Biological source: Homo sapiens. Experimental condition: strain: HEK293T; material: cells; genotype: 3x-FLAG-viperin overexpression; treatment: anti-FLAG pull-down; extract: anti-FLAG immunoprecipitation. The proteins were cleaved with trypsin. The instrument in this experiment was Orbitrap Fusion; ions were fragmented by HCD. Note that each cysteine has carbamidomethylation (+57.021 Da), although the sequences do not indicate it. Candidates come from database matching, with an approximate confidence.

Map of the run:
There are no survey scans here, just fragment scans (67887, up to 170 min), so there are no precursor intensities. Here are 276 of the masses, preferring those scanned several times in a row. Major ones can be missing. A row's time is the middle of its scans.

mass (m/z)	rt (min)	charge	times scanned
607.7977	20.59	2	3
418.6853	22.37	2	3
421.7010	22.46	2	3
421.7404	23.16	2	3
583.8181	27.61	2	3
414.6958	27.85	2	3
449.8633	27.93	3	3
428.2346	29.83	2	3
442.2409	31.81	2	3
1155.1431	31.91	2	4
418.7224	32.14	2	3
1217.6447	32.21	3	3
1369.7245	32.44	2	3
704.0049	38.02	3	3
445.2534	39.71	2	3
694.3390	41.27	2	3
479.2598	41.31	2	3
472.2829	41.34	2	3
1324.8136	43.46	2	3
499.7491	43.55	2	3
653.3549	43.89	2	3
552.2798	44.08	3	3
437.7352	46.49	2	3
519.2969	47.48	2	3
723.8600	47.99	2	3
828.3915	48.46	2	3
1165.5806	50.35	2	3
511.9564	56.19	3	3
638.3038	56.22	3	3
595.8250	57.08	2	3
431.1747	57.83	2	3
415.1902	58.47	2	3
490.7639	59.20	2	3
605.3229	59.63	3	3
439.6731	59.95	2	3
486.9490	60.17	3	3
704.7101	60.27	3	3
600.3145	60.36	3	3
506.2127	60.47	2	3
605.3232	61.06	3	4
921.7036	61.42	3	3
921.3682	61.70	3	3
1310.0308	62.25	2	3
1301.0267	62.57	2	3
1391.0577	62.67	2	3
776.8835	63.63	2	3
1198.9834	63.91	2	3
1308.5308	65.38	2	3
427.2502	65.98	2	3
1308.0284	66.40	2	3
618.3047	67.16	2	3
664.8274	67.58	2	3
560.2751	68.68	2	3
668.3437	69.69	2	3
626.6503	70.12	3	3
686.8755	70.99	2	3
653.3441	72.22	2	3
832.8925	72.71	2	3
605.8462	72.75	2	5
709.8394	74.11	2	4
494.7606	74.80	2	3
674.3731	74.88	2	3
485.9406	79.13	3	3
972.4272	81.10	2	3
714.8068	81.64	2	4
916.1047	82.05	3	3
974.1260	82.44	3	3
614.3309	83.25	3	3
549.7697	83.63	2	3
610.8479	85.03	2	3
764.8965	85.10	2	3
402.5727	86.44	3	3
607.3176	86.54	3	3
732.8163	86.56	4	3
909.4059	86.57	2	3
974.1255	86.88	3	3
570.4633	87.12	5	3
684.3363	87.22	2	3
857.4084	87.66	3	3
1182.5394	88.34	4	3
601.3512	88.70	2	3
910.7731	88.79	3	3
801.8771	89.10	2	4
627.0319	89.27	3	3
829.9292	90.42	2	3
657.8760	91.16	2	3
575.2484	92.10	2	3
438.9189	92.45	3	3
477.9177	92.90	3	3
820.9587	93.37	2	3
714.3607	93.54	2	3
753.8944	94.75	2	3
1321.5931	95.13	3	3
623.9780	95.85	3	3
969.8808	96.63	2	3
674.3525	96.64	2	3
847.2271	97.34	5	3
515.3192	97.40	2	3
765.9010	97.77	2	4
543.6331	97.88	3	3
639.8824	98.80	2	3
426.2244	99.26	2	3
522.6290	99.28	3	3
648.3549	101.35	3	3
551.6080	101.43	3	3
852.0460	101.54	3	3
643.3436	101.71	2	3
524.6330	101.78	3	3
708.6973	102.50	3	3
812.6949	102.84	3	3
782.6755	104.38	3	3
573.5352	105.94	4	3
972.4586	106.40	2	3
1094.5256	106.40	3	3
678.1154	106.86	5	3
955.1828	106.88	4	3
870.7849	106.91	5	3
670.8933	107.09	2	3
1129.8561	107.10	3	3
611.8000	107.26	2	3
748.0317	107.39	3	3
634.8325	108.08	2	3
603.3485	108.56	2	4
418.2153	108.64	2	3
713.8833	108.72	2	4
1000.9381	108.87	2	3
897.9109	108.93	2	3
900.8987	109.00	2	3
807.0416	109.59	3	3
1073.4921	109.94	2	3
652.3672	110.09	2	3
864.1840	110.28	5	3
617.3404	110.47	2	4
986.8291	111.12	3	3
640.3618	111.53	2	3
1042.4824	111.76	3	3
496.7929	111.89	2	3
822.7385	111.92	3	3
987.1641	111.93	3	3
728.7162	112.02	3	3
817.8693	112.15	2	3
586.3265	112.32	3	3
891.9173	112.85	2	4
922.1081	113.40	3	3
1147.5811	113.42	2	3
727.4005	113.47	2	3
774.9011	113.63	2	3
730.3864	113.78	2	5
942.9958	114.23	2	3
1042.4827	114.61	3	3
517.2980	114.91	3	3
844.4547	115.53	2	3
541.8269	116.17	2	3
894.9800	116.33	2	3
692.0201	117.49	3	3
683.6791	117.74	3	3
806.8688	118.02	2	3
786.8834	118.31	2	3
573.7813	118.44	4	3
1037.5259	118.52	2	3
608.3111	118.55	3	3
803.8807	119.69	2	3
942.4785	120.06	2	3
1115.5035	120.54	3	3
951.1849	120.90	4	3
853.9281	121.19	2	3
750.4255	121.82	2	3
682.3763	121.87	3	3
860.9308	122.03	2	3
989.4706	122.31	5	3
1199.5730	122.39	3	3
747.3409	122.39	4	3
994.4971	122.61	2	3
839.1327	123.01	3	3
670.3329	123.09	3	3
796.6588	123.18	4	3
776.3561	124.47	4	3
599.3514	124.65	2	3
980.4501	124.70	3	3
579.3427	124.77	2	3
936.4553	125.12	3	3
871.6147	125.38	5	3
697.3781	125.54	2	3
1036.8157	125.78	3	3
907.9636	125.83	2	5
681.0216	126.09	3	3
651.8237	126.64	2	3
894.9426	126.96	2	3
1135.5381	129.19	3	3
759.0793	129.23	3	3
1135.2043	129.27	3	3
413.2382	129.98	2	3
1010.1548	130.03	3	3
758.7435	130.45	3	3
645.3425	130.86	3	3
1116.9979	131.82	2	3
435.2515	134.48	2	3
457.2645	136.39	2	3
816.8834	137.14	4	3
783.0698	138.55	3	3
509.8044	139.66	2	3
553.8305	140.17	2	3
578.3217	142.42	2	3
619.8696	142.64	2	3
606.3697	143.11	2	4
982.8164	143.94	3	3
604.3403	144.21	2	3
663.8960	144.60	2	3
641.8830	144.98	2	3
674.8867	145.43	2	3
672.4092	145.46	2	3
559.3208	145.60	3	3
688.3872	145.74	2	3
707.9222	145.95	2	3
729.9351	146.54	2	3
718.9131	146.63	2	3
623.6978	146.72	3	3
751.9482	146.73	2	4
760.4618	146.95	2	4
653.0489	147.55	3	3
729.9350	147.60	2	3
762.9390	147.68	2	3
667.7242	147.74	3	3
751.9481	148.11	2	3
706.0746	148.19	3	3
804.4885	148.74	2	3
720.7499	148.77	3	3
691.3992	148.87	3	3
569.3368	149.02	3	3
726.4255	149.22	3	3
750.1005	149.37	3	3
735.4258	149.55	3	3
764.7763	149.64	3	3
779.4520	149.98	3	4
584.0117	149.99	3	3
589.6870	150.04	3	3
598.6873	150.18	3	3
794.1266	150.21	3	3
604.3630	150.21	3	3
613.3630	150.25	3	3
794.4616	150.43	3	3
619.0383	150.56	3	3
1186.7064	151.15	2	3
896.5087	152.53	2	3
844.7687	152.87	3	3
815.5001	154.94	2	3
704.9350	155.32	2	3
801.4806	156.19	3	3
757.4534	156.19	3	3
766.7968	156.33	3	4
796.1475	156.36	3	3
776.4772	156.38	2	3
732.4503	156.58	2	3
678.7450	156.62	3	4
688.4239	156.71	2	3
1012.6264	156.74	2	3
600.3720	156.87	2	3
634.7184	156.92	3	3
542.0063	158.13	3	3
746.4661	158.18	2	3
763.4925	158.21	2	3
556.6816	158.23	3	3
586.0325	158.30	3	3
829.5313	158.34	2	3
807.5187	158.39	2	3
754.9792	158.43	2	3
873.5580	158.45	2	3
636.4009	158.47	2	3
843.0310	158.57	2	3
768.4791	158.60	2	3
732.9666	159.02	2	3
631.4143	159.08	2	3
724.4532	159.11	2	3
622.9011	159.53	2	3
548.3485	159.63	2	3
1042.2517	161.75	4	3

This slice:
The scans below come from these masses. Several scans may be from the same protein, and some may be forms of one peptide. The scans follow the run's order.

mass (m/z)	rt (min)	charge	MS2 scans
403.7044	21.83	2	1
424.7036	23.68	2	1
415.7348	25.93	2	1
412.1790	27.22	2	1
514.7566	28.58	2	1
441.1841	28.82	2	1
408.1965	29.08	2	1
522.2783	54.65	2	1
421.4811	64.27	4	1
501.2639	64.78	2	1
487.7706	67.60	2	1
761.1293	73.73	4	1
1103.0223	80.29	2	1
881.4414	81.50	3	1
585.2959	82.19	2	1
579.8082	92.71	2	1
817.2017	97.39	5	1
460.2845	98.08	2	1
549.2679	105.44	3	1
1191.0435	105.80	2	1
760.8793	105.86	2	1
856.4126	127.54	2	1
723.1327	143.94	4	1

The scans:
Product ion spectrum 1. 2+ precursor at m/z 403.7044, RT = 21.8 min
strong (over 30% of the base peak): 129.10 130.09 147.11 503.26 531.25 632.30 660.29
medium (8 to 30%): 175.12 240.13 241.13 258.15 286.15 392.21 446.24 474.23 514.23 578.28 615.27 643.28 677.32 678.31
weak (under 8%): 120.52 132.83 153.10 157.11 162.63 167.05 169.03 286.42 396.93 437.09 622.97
Assigned peaks: 147.11 y_1, 286.15 b_2, 474.23 b_4, 531.25 b_5, 660.29 b_6, 129.10 y_1-H2O, 130.09 y_1-NH3, 258.15 y_2-H2O, 514.23 b_5-NH3, 446.24 a_4, 503.26 a_5, 632.30 a_6
Best candidate: RETSGEK 95%
Protein: Structural maintenance of chromosomes protein 3 (SMC3, Q9UQE7) (or a close relative)

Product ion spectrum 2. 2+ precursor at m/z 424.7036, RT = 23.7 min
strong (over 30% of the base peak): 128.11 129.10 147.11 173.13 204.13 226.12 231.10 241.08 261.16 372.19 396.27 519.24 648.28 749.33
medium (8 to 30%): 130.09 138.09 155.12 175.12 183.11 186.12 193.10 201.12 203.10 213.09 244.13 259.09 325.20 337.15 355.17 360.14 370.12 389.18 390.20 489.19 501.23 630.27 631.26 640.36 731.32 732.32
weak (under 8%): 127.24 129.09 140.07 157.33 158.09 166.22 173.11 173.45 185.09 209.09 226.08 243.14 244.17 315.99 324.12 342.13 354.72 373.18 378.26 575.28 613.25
Assigned peaks: 147.11 y_1, 261.16 y_2, 390.20 y_3, 519.24 y_4, 648.28 y_5, 749.33 y_6, 201.12 b_2, 129.10 y_1-H2O, 130.09 y_1-NH3, 243.14 y_2-H2O, 244.13 y_2-NH3, 372.19 y_3-H2O, 373.18 y_3-NH3, 501.23 y_4-H2O, 630.27 y_5-H2O, 631.26 y_5-NH3, 731.32 y_6-H2O, 183.11 b_2-H2O, 173.13 a_2, 203.10 int TE-CO, 213.09 int TE-H2O, 231.10 int TE, 241.08 int EE-H2O, 259.09 int EE, 342.13 int TEE-H2O, 360.14 int TEE
Best candidate: VTEEENK 99%
Protein: E3 SUMO-protein ligase RanBP2 (RANBP2, P49792) (or a close relative)

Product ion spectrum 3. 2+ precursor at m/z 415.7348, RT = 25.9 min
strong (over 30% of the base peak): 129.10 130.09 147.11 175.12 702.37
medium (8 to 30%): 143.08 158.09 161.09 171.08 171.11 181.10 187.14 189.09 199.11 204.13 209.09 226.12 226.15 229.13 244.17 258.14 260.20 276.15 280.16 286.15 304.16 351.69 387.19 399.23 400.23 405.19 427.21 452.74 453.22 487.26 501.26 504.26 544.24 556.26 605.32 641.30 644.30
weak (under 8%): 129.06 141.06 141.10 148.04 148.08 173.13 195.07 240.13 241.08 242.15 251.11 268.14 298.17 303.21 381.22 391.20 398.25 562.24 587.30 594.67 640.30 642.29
Assigned peaks: 147.11 y_1, 276.15 y_2, 405.19 y_3, 504.26 y_4, 605.32 y_5, 702.37 y_6, 351.69 y_6++, 226.15 b_2, 129.10 y_1-H2O, 130.09 y_1-NH3, 258.14 y_2-H2O, 387.19 y_3-H2O, 587.30 y_5-H2O, 280.16 int PTV-H2O, 298.17 int PTV, 427.21 int PTVE, 556.26 int PTVEE
Best candidate: KPTVEEK 99%
Protein: E3 SUMO-protein ligase RanBP2 (RANBP2, P49792)

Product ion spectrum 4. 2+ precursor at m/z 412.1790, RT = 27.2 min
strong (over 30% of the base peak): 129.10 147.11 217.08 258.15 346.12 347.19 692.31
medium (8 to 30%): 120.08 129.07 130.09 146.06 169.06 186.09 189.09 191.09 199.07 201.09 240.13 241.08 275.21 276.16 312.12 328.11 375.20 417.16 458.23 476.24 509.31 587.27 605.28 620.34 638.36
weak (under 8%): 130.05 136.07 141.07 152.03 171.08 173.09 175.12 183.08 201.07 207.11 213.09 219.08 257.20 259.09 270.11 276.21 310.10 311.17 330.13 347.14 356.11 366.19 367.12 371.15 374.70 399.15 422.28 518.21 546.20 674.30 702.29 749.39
Assigned peaks: 147.11 y_1, 276.16 y_2, 347.19 y_3, 476.24 y_4, 605.28 y_5, 692.31 y_6, 219.08 b_2, 129.10 y_1-H2O, 130.09 y_1-NH3, 258.15 y_2-H2O, 458.23 y_4-H2O, 587.27 y_5-H2O, 674.30 y_6-H2O, 201.07 b_2-H2O, 191.09 a_2, 312.12 int EEA-H2O, 328.11 int SEE-H2O, 330.13 int EEA, 346.12 int SEE, 417.16 int SEEA
Best candidate: MSEEAEK 99%
Protein: Protein FAM177A1 (FAM177A1, Q8N128)

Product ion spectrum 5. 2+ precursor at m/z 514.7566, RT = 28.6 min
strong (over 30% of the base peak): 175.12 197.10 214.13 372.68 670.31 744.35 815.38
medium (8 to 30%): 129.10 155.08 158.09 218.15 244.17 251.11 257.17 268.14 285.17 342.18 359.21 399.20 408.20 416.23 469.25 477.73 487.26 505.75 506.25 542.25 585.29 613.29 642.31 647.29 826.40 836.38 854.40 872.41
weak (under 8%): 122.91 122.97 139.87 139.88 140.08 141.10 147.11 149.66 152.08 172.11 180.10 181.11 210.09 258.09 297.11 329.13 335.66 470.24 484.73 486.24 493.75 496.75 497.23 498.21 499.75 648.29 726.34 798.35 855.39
Assigned peaks: 175.12 y_1, 359.21 y_3, 416.23 y_4, 487.26 y_5, 647.29 y_6, 744.35 y_7, 372.68 y_7++, 815.38 y_8, 408.20 y_8++, 486.24 y_9++, 214.13 b_2, 285.17 b_3, 542.25 b_5, 613.29 b_6, 670.31 b_7, 335.66 b_7++, 854.40 b_9, 158.09 y_1-NH3, 342.18 y_3-NH3, 399.20 y_4-NH3, 469.25 y_5-H2O, 470.24 y_5-NH3, 726.34 y_7-H2O, 798.35 y_8-NH3, 477.73 y_9-NH3++, 197.10 b_2-NH3, 268.14 b_3-NH3, 836.38 b_9-H2O, 257.17 a_3, 585.29 a_6, 642.31 a_7, 826.40 a_9, 505.75 precursor-H2O++, 506.25 precursor-NH3++, 155.08 int GP, 258.09 int PC, 329.13 int APC
Best candidate: GRAPCAGPSR 99%
Protein: Multiple myeloma tumor-associated protein 2 (MMTAG2, Q9BU76)

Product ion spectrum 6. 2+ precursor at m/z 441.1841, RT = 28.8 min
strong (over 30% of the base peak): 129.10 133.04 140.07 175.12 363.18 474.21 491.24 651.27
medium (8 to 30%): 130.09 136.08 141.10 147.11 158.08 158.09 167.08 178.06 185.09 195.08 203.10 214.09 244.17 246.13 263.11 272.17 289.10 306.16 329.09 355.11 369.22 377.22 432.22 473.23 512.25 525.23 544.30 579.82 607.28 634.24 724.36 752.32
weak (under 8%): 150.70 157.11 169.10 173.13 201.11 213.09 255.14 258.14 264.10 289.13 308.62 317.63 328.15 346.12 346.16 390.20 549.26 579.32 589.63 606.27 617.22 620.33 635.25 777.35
Assigned peaks: 175.12 y_1, 306.16 y_2, 363.18 y_3, 491.24 y_4, 246.13 y_4++, 651.27 y_5, 752.32 y_6, 157.11 y_1-H2O, 158.09 y_1-NH3, 289.13 y_2-NH3, 346.16 y_3-NH3, 473.23 y_4-H2O, 474.21 y_4-NH3, 634.24 y_5-NH3, 317.63 y_5-NH3++, 213.09 b_2-H2O, 203.10 a_2, 289.10 int CQ, 346.12 int CQG, 133.04 imm(C(cam))
Best candidate: ETCQGMR 99%
Protein: DNA-directed RNA polymerase II subunit RPB2 (POLR2B, P30876)

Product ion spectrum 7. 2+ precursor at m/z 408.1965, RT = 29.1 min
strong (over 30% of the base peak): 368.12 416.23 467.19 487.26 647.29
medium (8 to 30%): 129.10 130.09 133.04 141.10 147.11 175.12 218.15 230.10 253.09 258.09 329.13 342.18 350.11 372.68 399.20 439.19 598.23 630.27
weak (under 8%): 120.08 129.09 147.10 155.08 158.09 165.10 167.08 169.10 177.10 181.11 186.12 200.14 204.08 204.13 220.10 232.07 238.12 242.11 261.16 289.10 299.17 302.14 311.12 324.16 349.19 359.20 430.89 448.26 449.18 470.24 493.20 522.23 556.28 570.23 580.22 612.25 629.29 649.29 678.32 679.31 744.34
Compared with scan 5, this peptide measures about 213.12 Da lighter. Shared peaks include that scan's y_1, y_3, y_4, y_5, y_6 and y_7++. Moved by the same mass: that scan's b_5 to 329.13 (b_3 here).
Assigned peaks: 175.12 y_1, 359.20 y_3, 416.23 y_4, 487.26 y_5, 647.29 y_6, 372.68 y_7++, 169.10 b_2, 329.13 b_3, 158.09 y_1-NH3, 342.18 y_3-NH3, 399.20 y_4-NH3, 470.24 y_5-NH3, 629.29 y_6-H2O, 630.27 y_6-NH3, 311.12 b_3-H2O, 141.10 a_2, 155.08 int GP, 204.08 int CA-CO, 230.10 int PC-CO, 232.07 int CA, 242.11 int GPS, 258.09 int PC, 289.10 int CAG, 133.04 imm(C(cam))
Best candidate: APCAGPSR 99%
Protein: Multiple myeloma tumor-associated protein 2 (MMTAG2, Q9BU76)
Likely co-fragmented peptide: HDDVMAK, 2+, precursor 408.19. Ions: 147.11 y_1, 218.15 y_2, 253.09 b_2, 349.19 y_3, 368.12 b_3, 448.26 y_4, 467.19 b_4, 598.23 b_5, 678.32 y_6

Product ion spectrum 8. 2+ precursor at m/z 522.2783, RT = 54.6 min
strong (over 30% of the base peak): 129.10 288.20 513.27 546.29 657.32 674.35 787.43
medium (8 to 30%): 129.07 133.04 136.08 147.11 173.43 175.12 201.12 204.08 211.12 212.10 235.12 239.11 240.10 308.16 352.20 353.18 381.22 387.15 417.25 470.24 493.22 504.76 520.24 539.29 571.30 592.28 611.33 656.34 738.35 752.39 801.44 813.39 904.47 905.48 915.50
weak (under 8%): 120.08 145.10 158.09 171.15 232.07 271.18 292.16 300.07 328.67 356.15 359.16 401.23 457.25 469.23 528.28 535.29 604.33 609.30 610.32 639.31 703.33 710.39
Assigned peaks: 175.12 y_1, 288.20 y_2, 417.25 y_3, 546.29 y_4, 674.35 y_5, 787.43 y_6, 915.50 y_7, 158.09 y_1-NH3, 271.18 y_2-NH3, 528.28 y_4-H2O, 656.34 y_5-H2O, 657.32 y_5-NH3, 328.67 y_5-H2O++, 239.11 b_2-H2O, 240.10 b_2-NH3, 352.20 b_3-H2O, 353.18 b_3-NH3, 609.30 b_5-H2O, 738.35 b_6-H2O, 513.27 precursor-H2O++, 387.15 int QEE
Best candidate: QQLQEELR 99%
Protein: Mitotic spindle assembly checkpoint protein MAD1 (MAD1L1, Q9Y6D9) (or a close relative)

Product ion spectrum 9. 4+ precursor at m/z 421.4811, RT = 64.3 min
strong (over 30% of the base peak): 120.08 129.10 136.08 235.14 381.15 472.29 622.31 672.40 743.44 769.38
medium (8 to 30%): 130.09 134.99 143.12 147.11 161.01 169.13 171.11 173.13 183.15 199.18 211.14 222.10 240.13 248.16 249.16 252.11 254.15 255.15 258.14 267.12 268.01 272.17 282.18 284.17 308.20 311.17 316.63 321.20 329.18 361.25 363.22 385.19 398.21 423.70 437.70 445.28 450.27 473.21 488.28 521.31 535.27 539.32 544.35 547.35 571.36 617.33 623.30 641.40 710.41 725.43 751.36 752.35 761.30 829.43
Assigned peaks: 147.11 y_1, 284.17 y_2, 398.21 y_3, 535.27 y_4, 622.31 y_5, 769.38 y_6, 385.19 y_6++, 258.14 b_2, 539.32 b_5, 129.10 y_1-H2O, 130.09 y_1-NH3, 751.36 y_6-H2O, 752.35 y_6-NH3, 240.13 b_2-H2O, 450.27 b_4-H2O, 521.31 b_5-H2O, 282.18 int PLA, 120.08 imm(F), 136.08 imm(Y)
Best candidate: EKPLALYVFSHNHK 99%
Protein: Aldehyde dehydrogenase family 3 member A2 (ALDH3A2, P51648)
Likely co-fragmented peptide: VATVSLPR, 2+, precursor 421.76. Ions: 171.11 b_2, 272.17 y_2, 472.29 y_4, 571.36 y_5, 672.40 y_6, 743.44 y_7

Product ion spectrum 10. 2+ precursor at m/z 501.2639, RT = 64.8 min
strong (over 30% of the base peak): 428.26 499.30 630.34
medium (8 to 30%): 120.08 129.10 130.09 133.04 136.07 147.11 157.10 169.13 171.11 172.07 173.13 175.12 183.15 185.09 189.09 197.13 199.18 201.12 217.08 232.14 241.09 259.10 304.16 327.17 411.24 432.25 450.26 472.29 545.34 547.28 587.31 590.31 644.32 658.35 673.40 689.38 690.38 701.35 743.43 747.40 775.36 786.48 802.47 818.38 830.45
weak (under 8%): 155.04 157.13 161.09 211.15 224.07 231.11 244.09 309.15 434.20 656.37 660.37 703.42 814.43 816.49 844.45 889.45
Assigned peaks: 175.12 y_1, 232.14 y_2, 428.26 y_4, 499.30 y_5, 630.34 y_6, 743.43 y_7, 830.45 y_8, 172.07 b_2, 259.10 b_3, 411.24 y_4-NH3, 155.04 b_2-NH3, 241.09 b_3-H2O, 231.11 a_3
Best candidate: GNSLMAPVGR 99%
Protein: Multiple myeloma tumor-associated protein 2 (MMTAG2, Q9BU76)

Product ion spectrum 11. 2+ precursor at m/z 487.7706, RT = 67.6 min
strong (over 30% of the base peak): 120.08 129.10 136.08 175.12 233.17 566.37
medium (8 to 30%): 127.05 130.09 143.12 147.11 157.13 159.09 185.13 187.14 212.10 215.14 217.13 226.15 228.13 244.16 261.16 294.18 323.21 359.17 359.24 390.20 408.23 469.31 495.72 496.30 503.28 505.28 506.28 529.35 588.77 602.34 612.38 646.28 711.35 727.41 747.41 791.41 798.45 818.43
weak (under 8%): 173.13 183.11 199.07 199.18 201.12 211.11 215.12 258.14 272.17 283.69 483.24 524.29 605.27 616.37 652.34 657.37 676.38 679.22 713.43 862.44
Assigned peaks: 147.11 y_1, 503.28 y_4, 616.37 y_5, 747.41 y_6, 228.13 b_2, 359.17 b_3, 129.10 y_1-H2O, 130.09 y_1-NH3, 258.14 y_2-NH3, 211.11 b_2-NH3
Best candidate: NLMIDIQK 45%; or VQMLLNEK 20%
The fragments do not clearly separate these candidates.

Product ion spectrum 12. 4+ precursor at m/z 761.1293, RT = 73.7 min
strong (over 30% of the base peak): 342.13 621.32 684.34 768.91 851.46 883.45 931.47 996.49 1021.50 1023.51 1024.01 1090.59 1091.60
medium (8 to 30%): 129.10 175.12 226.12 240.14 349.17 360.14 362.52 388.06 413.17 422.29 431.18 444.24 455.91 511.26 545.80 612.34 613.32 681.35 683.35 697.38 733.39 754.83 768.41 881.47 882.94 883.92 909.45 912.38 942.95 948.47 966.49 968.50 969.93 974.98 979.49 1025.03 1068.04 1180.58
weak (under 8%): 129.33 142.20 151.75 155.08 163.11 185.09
Assigned peaks: 175.12 y_1, 697.38 y_13++, 768.41 y_15++, 882.94 y_18++, 931.47 y_19++, 621.32 y_19+++, 974.98 y_20++, 1023.51 y_21++, 684.34 b_8, 909.45 b_11, 996.49 b_12, 1180.58 b_14, 966.49 y_20-NH3++, 226.12 int APG, 240.14 int AAP, 768.91 y_15++ M+1, 883.45 y_18++ M+1, 1024.01 y_21++ M+1
Best candidate: EGGRAAAAPGASPSPGGDAAWSEAGPGPRPLAR 90%
Protein: DNA mismatch repair protein Msh6 (MSH6, P52701)

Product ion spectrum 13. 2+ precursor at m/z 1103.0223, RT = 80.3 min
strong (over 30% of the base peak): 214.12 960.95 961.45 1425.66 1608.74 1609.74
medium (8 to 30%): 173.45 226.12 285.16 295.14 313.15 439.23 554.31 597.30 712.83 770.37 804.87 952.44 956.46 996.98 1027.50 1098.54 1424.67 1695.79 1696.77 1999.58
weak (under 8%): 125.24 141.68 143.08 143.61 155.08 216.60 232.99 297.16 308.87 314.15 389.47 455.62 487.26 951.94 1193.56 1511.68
Assigned peaks: 554.31 y_6, 770.37 y_8, 956.46 y_9, 1027.50 y_10, 1098.54 y_11, 1424.67 y_15, 712.83 y_15++, 1511.68 y_16, 1608.74 y_17, 804.87 y_17++, 1695.79 y_18, 960.95 y_21++, 143.08 b_2, 214.12 b_3, 285.16 b_4, 439.23 b_6, 597.30 b_8, 951.94 y_21-H2O++, 952.44 y_21-NH3++, 155.08 int PG, 226.12 int APG, 297.16 int AAPG, 313.15 int PGAS, 961.45 y_21++ M+1, 1609.74 y_17 M+1
Best candidate: AAAAPGASPSPGGDAAWSEAGPGPR 99%
Protein: DNA mismatch repair protein Msh6 (MSH6, P52701)

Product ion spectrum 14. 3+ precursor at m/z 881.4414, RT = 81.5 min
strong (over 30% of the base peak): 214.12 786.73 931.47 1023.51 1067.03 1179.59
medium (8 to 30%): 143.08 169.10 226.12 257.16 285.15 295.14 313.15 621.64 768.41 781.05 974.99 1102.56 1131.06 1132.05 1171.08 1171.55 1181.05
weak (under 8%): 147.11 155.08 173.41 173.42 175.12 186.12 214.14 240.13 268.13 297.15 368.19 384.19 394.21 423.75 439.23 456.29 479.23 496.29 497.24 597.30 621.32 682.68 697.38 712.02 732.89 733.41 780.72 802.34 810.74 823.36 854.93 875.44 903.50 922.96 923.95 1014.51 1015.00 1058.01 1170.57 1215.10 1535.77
Relative to scan 12, this peptide measures about 399.19 Da lighter. The peaks in common include scan 12's y_1, y_13++, y_15++, y_19++, y_20++ and y_21++. Shifted by that mass: that scan's b_8 to 285.15 (b_4 here), b_12 to 597.30 (b_8 here).
Assigned peaks: 175.12 y_1, 456.29 y_4, 496.29 y_10++, 697.38 y_13++, 732.89 y_14++, 768.41 y_15++, 931.47 y_19++, 974.99 y_20++, 1023.51 y_21++, 1067.03 y_22++, 1131.06 y_24++, 1179.59 y_25++, 1215.10 y_26++, 143.08 b_2, 214.12 b_3, 285.15 b_4, 439.23 b_6, 597.30 b_8, 423.75 y_8-NH3++, 922.96 y_19-NH3++, 1014.51 y_21-H2O++, 1015.00 y_21-NH3++, 1170.57 y_25-H2O++, 1171.08 y_25-NH3++, 186.12 a_3, 257.16 a_4, 875.44 precursor-H2O+++, 155.08 int PG, 169.10 int AP, 226.12 int APG, 240.13 int AAP, 297.15 int AAPG, 313.15 int PGAS, 497.24 int PGASPS
Best candidate: AAAAPGASPSPGGDAAWSEAGPGPRPLAR 99%
Protein: DNA mismatch repair protein Msh6 (MSH6, P52701)

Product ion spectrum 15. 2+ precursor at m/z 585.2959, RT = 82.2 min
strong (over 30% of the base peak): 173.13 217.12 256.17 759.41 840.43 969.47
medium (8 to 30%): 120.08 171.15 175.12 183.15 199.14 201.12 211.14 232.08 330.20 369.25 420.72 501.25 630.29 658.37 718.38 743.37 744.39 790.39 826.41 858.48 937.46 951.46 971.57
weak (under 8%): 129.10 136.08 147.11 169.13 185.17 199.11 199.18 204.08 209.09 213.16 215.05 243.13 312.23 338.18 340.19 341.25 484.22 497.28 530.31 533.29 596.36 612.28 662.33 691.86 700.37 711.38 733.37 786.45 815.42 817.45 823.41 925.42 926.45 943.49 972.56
Assigned peaks: 175.12 y_1, 338.18 y_2, 501.25 y_3, 630.29 y_4, 743.37 y_5, 840.43 y_6, 420.72 y_6++, 969.47 y_7, 201.12 b_2, 484.22 y_3-NH3, 612.28 y_4-H2O, 823.41 y_6-NH3, 951.46 y_7-H2O, 173.13 a_2, 183.15 int PL-CO, 211.14 int PL, 243.13 int LE, 340.19 int EPL, 136.08 imm(Y)
Best candidate: TVEPLEYYR 99%
Protein: Exosome complex component RRP43 (EXOSC8, Q96B26)
Likely co-fragmented peptide: VVLVTGAGAGLGR, 2+, precursor 585.35. Ions: 199.14 b_2, 312.23 b_3, 530.31 y_6, 658.37 y_8, 759.41 y_9, 858.48 y_10, 971.57 y_11

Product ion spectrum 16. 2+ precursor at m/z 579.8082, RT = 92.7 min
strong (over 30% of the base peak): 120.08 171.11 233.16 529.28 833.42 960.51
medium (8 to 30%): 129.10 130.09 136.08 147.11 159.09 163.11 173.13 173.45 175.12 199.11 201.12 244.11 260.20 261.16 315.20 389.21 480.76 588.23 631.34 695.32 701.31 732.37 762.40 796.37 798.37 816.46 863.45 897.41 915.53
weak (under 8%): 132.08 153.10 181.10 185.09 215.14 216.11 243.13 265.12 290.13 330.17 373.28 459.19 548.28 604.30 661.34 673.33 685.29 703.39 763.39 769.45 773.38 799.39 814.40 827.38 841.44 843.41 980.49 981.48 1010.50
Assigned peaks: 147.11 y_1, 260.20 y_2, 373.28 y_3, 762.40 y_6, 863.45 y_7, 960.51 y_8, 480.76 y_8++, 529.28 y_9++, 199.11 b_2, 129.10 y_1-H2O, 130.09 y_1-NH3, 181.10 b_2-H2O, 171.11 a_2, 459.19 int PTME, 588.23 int PTMEE, 685.29 int PPTMEE
Best candidate: TPPTMEEILK 99%
Protein: NADH dehydrogenase [ubiquinone] 1 alpha subcomplex assembly factor 2 (NDUFAF2, Q8N183)

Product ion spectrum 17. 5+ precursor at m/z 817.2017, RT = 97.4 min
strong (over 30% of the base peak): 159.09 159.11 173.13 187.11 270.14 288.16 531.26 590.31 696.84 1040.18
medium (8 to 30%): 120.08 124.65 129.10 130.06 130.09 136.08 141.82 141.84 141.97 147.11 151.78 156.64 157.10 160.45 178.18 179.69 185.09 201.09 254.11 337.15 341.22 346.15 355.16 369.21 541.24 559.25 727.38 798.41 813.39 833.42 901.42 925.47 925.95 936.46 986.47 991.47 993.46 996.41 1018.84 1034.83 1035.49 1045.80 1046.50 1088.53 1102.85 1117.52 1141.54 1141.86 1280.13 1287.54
Assigned peaks: nothing assigned
Best candidate: no peptide assigned

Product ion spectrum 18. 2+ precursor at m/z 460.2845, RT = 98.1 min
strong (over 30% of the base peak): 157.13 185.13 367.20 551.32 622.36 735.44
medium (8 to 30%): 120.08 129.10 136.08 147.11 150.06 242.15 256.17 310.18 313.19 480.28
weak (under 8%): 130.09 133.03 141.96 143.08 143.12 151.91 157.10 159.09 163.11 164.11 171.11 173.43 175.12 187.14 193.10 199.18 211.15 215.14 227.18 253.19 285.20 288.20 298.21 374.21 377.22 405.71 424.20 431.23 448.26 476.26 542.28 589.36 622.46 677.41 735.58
Assigned peaks: 147.11 y_1, 310.18 y_2, 367.20 y_3, 480.28 y_4, 551.32 y_5, 622.36 y_6, 735.44 y_7, 185.13 b_2, 298.21 b_3, 129.10 y_1-H2O, 130.09 y_1-NH3, 157.13 a_2, 143.08 int AA, 143.12 int LG-CO, 171.11 int LG, 199.18 int LL-CO, 227.18 int LL, 242.15 int ALG, 256.17 int LAA, 313.19 int AALG, 136.08 imm(Y)
Best candidate: ALLAALGYK 99%
Protein: Multiple myeloma tumor-associated protein 2 (MMTAG2, Q9BU76)

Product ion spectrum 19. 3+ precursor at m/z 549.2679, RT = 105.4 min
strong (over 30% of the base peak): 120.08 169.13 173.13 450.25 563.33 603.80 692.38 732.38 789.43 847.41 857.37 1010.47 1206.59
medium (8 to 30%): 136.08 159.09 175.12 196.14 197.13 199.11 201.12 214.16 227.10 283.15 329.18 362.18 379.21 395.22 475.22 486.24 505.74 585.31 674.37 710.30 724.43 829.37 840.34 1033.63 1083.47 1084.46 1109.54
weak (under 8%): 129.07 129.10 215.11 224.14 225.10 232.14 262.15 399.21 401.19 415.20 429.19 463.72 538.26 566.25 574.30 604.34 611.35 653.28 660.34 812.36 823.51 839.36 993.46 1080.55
Assigned peaks: 175.12 y_1, 232.14 y_2, 379.21 y_3, 450.25 y_4, 563.33 y_5, 692.38 y_6, 789.43 y_7, 395.22 y_7++, 1080.55 y_10, 429.19 b_4, 566.25 b_5, 653.28 b_6, 710.30 b_7, 857.37 b_8, 1083.47 b_10, 215.11 y_2-NH3, 362.18 y_3-NH3, 674.37 y_6-H2O, 839.36 b_8-H2O, 840.34 b_8-NH3, 401.19 a_4, 538.26 a_5, 829.37 a_8, 120.08 imm(F), 159.09 imm(W)
Best candidate: GNWAHSGFPEIAFGR 99%
Protein: DNA mismatch repair protein Msh6 (MSH6, P52701)
Likely co-fragmented peptide: TVQIPVYDFVSHSR, 3+, precursor 549.96. Ions: 201.12 b_2, 262.15 y_2, 329.18 b_3, 399.21 y_3, 486.24 y_4, 585.31 y_5, 732.38 y_6, 847.41 y_7, 1010.47 y_8, 1109.54 y_9, 1206.59 y_10

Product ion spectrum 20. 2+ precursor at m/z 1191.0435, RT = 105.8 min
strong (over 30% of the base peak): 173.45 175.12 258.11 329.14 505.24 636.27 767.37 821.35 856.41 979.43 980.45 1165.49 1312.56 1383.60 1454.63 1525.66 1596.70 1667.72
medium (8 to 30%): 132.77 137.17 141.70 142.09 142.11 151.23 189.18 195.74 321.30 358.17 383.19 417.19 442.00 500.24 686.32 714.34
Assigned peaks: 175.12 y_1, 505.24 y_4, 636.27 y_5, 821.35 y_7, 979.43 y_9, 1165.49 y_11, 1312.56 y_12, 1383.60 y_13, 1454.63 y_14, 1525.66 y_15, 1596.70 y_16, 1667.72 y_17, 258.11 b_3, 714.34 b_9, 856.41 b_11, 767.37 b_10-H2O
Best candidate: GEAVAASGAAAAAAFGESAGQMSNER 98%
Protein: Protein FAM177A1 (FAM177A1, Q8N128)

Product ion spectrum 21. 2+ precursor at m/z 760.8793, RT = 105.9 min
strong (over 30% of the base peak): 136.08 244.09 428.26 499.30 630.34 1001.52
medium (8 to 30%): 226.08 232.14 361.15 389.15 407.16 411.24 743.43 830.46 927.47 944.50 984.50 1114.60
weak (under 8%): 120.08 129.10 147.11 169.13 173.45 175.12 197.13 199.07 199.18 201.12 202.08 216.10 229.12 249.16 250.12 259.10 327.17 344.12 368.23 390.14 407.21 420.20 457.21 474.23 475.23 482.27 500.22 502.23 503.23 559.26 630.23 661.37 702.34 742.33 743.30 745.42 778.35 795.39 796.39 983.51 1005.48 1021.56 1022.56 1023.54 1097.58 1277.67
Compared with scan 10, the neutral mass is about 519.23 Da heavier. Recurring here: that scan's y_1, y_2, y_4, y_5, y_6, y_7 and y_8.
Assigned peaks: 175.12 y_1, 232.14 y_2, 428.26 y_4, 499.30 y_5, 630.34 y_6, 743.43 y_7, 830.46 y_8, 944.50 y_9, 1001.52 y_10, 1114.60 y_11, 1277.67 y_12, 244.09 b_2, 407.16 b_3, 411.24 y_4-NH3, 482.27 y_5-NH3, 927.47 y_9-NH3, 983.51 y_10-H2O, 984.50 y_10-NH3, 1097.58 y_11-NH3, 226.08 b_2-H2O, 389.15 b_3-H2O, 502.23 b_4-H2O, 559.26 b_5-H2O, 216.10 a_2, 169.13 int PV-CO, 197.13 int PV, 201.12 int SL, 202.08 int NS, 259.10 int GNS, 136.08 imm(Y)
Best candidate: ENYLGNSLMAPVGR 99%
Protein: Multiple myeloma tumor-associated protein 2 (MMTAG2, Q9BU76)

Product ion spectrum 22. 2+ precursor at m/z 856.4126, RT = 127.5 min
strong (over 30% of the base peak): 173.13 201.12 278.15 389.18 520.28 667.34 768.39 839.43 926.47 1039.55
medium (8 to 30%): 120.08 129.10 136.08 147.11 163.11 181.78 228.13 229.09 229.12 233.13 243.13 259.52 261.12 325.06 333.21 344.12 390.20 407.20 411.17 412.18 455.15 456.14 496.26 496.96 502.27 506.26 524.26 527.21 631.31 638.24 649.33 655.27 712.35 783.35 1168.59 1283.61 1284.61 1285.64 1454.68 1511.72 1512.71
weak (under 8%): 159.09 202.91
Assigned peaks: 147.11 y_1, 278.15 y_2, 407.20 y_3, 520.28 y_4, 667.34 y_5, 768.39 y_6, 839.43 y_7, 926.47 y_8, 1039.55 y_9, 1168.59 y_10, 1283.61 y_11, 1454.68 y_13, 1511.72 y_14, 201.12 b_2, 129.10 y_1-H2O, 261.12 y_2-NH3, 389.18 y_3-H2O, 502.27 y_4-H2O, 649.33 y_5-H2O, 412.18 b_5-NH3, 527.21 b_6-NH3, 655.27 b_7-H2O, 173.13 a_2, 228.13 int LGG, 229.09 int GGN, 243.13 int EL, 344.12 int GGND, 120.08 imm(F), 1284.61 y_11 M+1, 1512.71 y_14 M+1
Best candidate: SLGGNDELSATFLEMK 99%
Protein: E3 SUMO-protein ligase RanBP2 (RANBP2, P49792) (or a close relative)

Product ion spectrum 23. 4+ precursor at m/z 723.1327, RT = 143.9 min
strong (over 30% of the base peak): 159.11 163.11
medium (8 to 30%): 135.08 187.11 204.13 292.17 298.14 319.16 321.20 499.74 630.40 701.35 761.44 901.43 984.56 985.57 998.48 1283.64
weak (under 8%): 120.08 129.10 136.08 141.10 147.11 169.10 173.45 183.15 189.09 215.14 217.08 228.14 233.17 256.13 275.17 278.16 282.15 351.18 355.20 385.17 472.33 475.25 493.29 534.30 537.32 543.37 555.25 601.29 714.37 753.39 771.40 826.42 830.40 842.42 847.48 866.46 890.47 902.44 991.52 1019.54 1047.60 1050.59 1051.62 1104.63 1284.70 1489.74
Assigned peaks: 147.11 y_1, 275.17 y_2, 475.25 y_4, 701.35 y_6, 351.18 y_6++, 830.40 y_7, 901.43 y_8, 998.48 y_9, 499.74 y_9++, 215.14 b_2, 601.29 b_5, 714.37 b_6, 129.10 y_1-H2O, 866.46 y_16-H2O++, 298.14 int PAE
Best candidate: LTEEQIEALLHTVTSILPAEPEAEQK 90%
Protein: DNA-directed RNA polymerase III subunit RPC9 (CRCP, O75575)

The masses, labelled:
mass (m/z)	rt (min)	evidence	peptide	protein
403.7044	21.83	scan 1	RETSGEK	SMC3 (or a close relative)
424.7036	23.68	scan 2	VTEEENK	RANBP2 (or a close relative)
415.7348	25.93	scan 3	KPTVEEK	RANBP2
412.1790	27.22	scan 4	MSEEAEK	FAM177A1
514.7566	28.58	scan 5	GRAPCAGPSR	MMTAG2
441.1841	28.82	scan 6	ETCQGMR	POLR2B
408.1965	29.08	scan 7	APCAGPSR	MMTAG2
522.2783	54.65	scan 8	QQLQEELR	MAD1L1 (or a close relative)
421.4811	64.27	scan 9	EKPLALYVFSHNHK	ALDH3A2
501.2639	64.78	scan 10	GNSLMAPVGR	MMTAG2
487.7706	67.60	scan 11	NLMIDIQK (only a guess)	-
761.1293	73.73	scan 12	EGGRAAAAPGASPSPGGDAAWSEAGPGPRPLAR	MSH6
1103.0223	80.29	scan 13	AAAAPGASPSPGGDAAWSEAGPGPR	MSH6
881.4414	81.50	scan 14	AAAAPGASPSPGGDAAWSEAGPGPRPLAR	MSH6
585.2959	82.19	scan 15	TVEPLEYYR	EXOSC8
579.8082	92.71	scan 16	TPPTMEEILK	NDUFAF2
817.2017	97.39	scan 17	unknown	-
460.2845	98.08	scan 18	ALLAALGYK	MMTAG2
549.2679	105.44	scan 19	GNWAHSGFPEIAFGR	MSH6
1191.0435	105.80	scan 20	GEAVAASGAAAAAAFGESAGQMSNER	FAM177A1
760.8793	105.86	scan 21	ENYLGNSLMAPVGR	MMTAG2
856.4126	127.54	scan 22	SLGGNDELSATFLEMK	RANBP2 (or a close relative)
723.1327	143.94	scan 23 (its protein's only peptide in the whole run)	LTEEQIEALLHTVTSILPAEPEAEQK	CRCP (rests on one peptide)

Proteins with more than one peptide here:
- Scans 2, 3 and 22: 3 peptides of E3 SUMO-protein ligase RanBP2 (RANBP2, P49792). These scans cover residues 271-286, 2191-2197 and 2717-2723 of its 3224 residues. 2 of the peptides could also come from a close relative.
- Scans 4 and 20: 2 peptides of Protein FAM177A1 (FAM177A1, Q8N128). These scans cover residues 12-37 and 155-161 of its 213 residues.
- Scans 5, 7, 10, 18 and 21: 5 peptides of Multiple myeloma tumor-associated protein 2 (MMTAG2, Q9BU76). These scans cover residues 28-41, 54-63 and 77-85 of its 263 residues.
- Scans 12, 13, 14 and 19: 4 peptides of DNA mismatch repair protein Msh6 (MSH6, P52701). These scans cover residues 30-62 and 454-468 of its 1360 residues.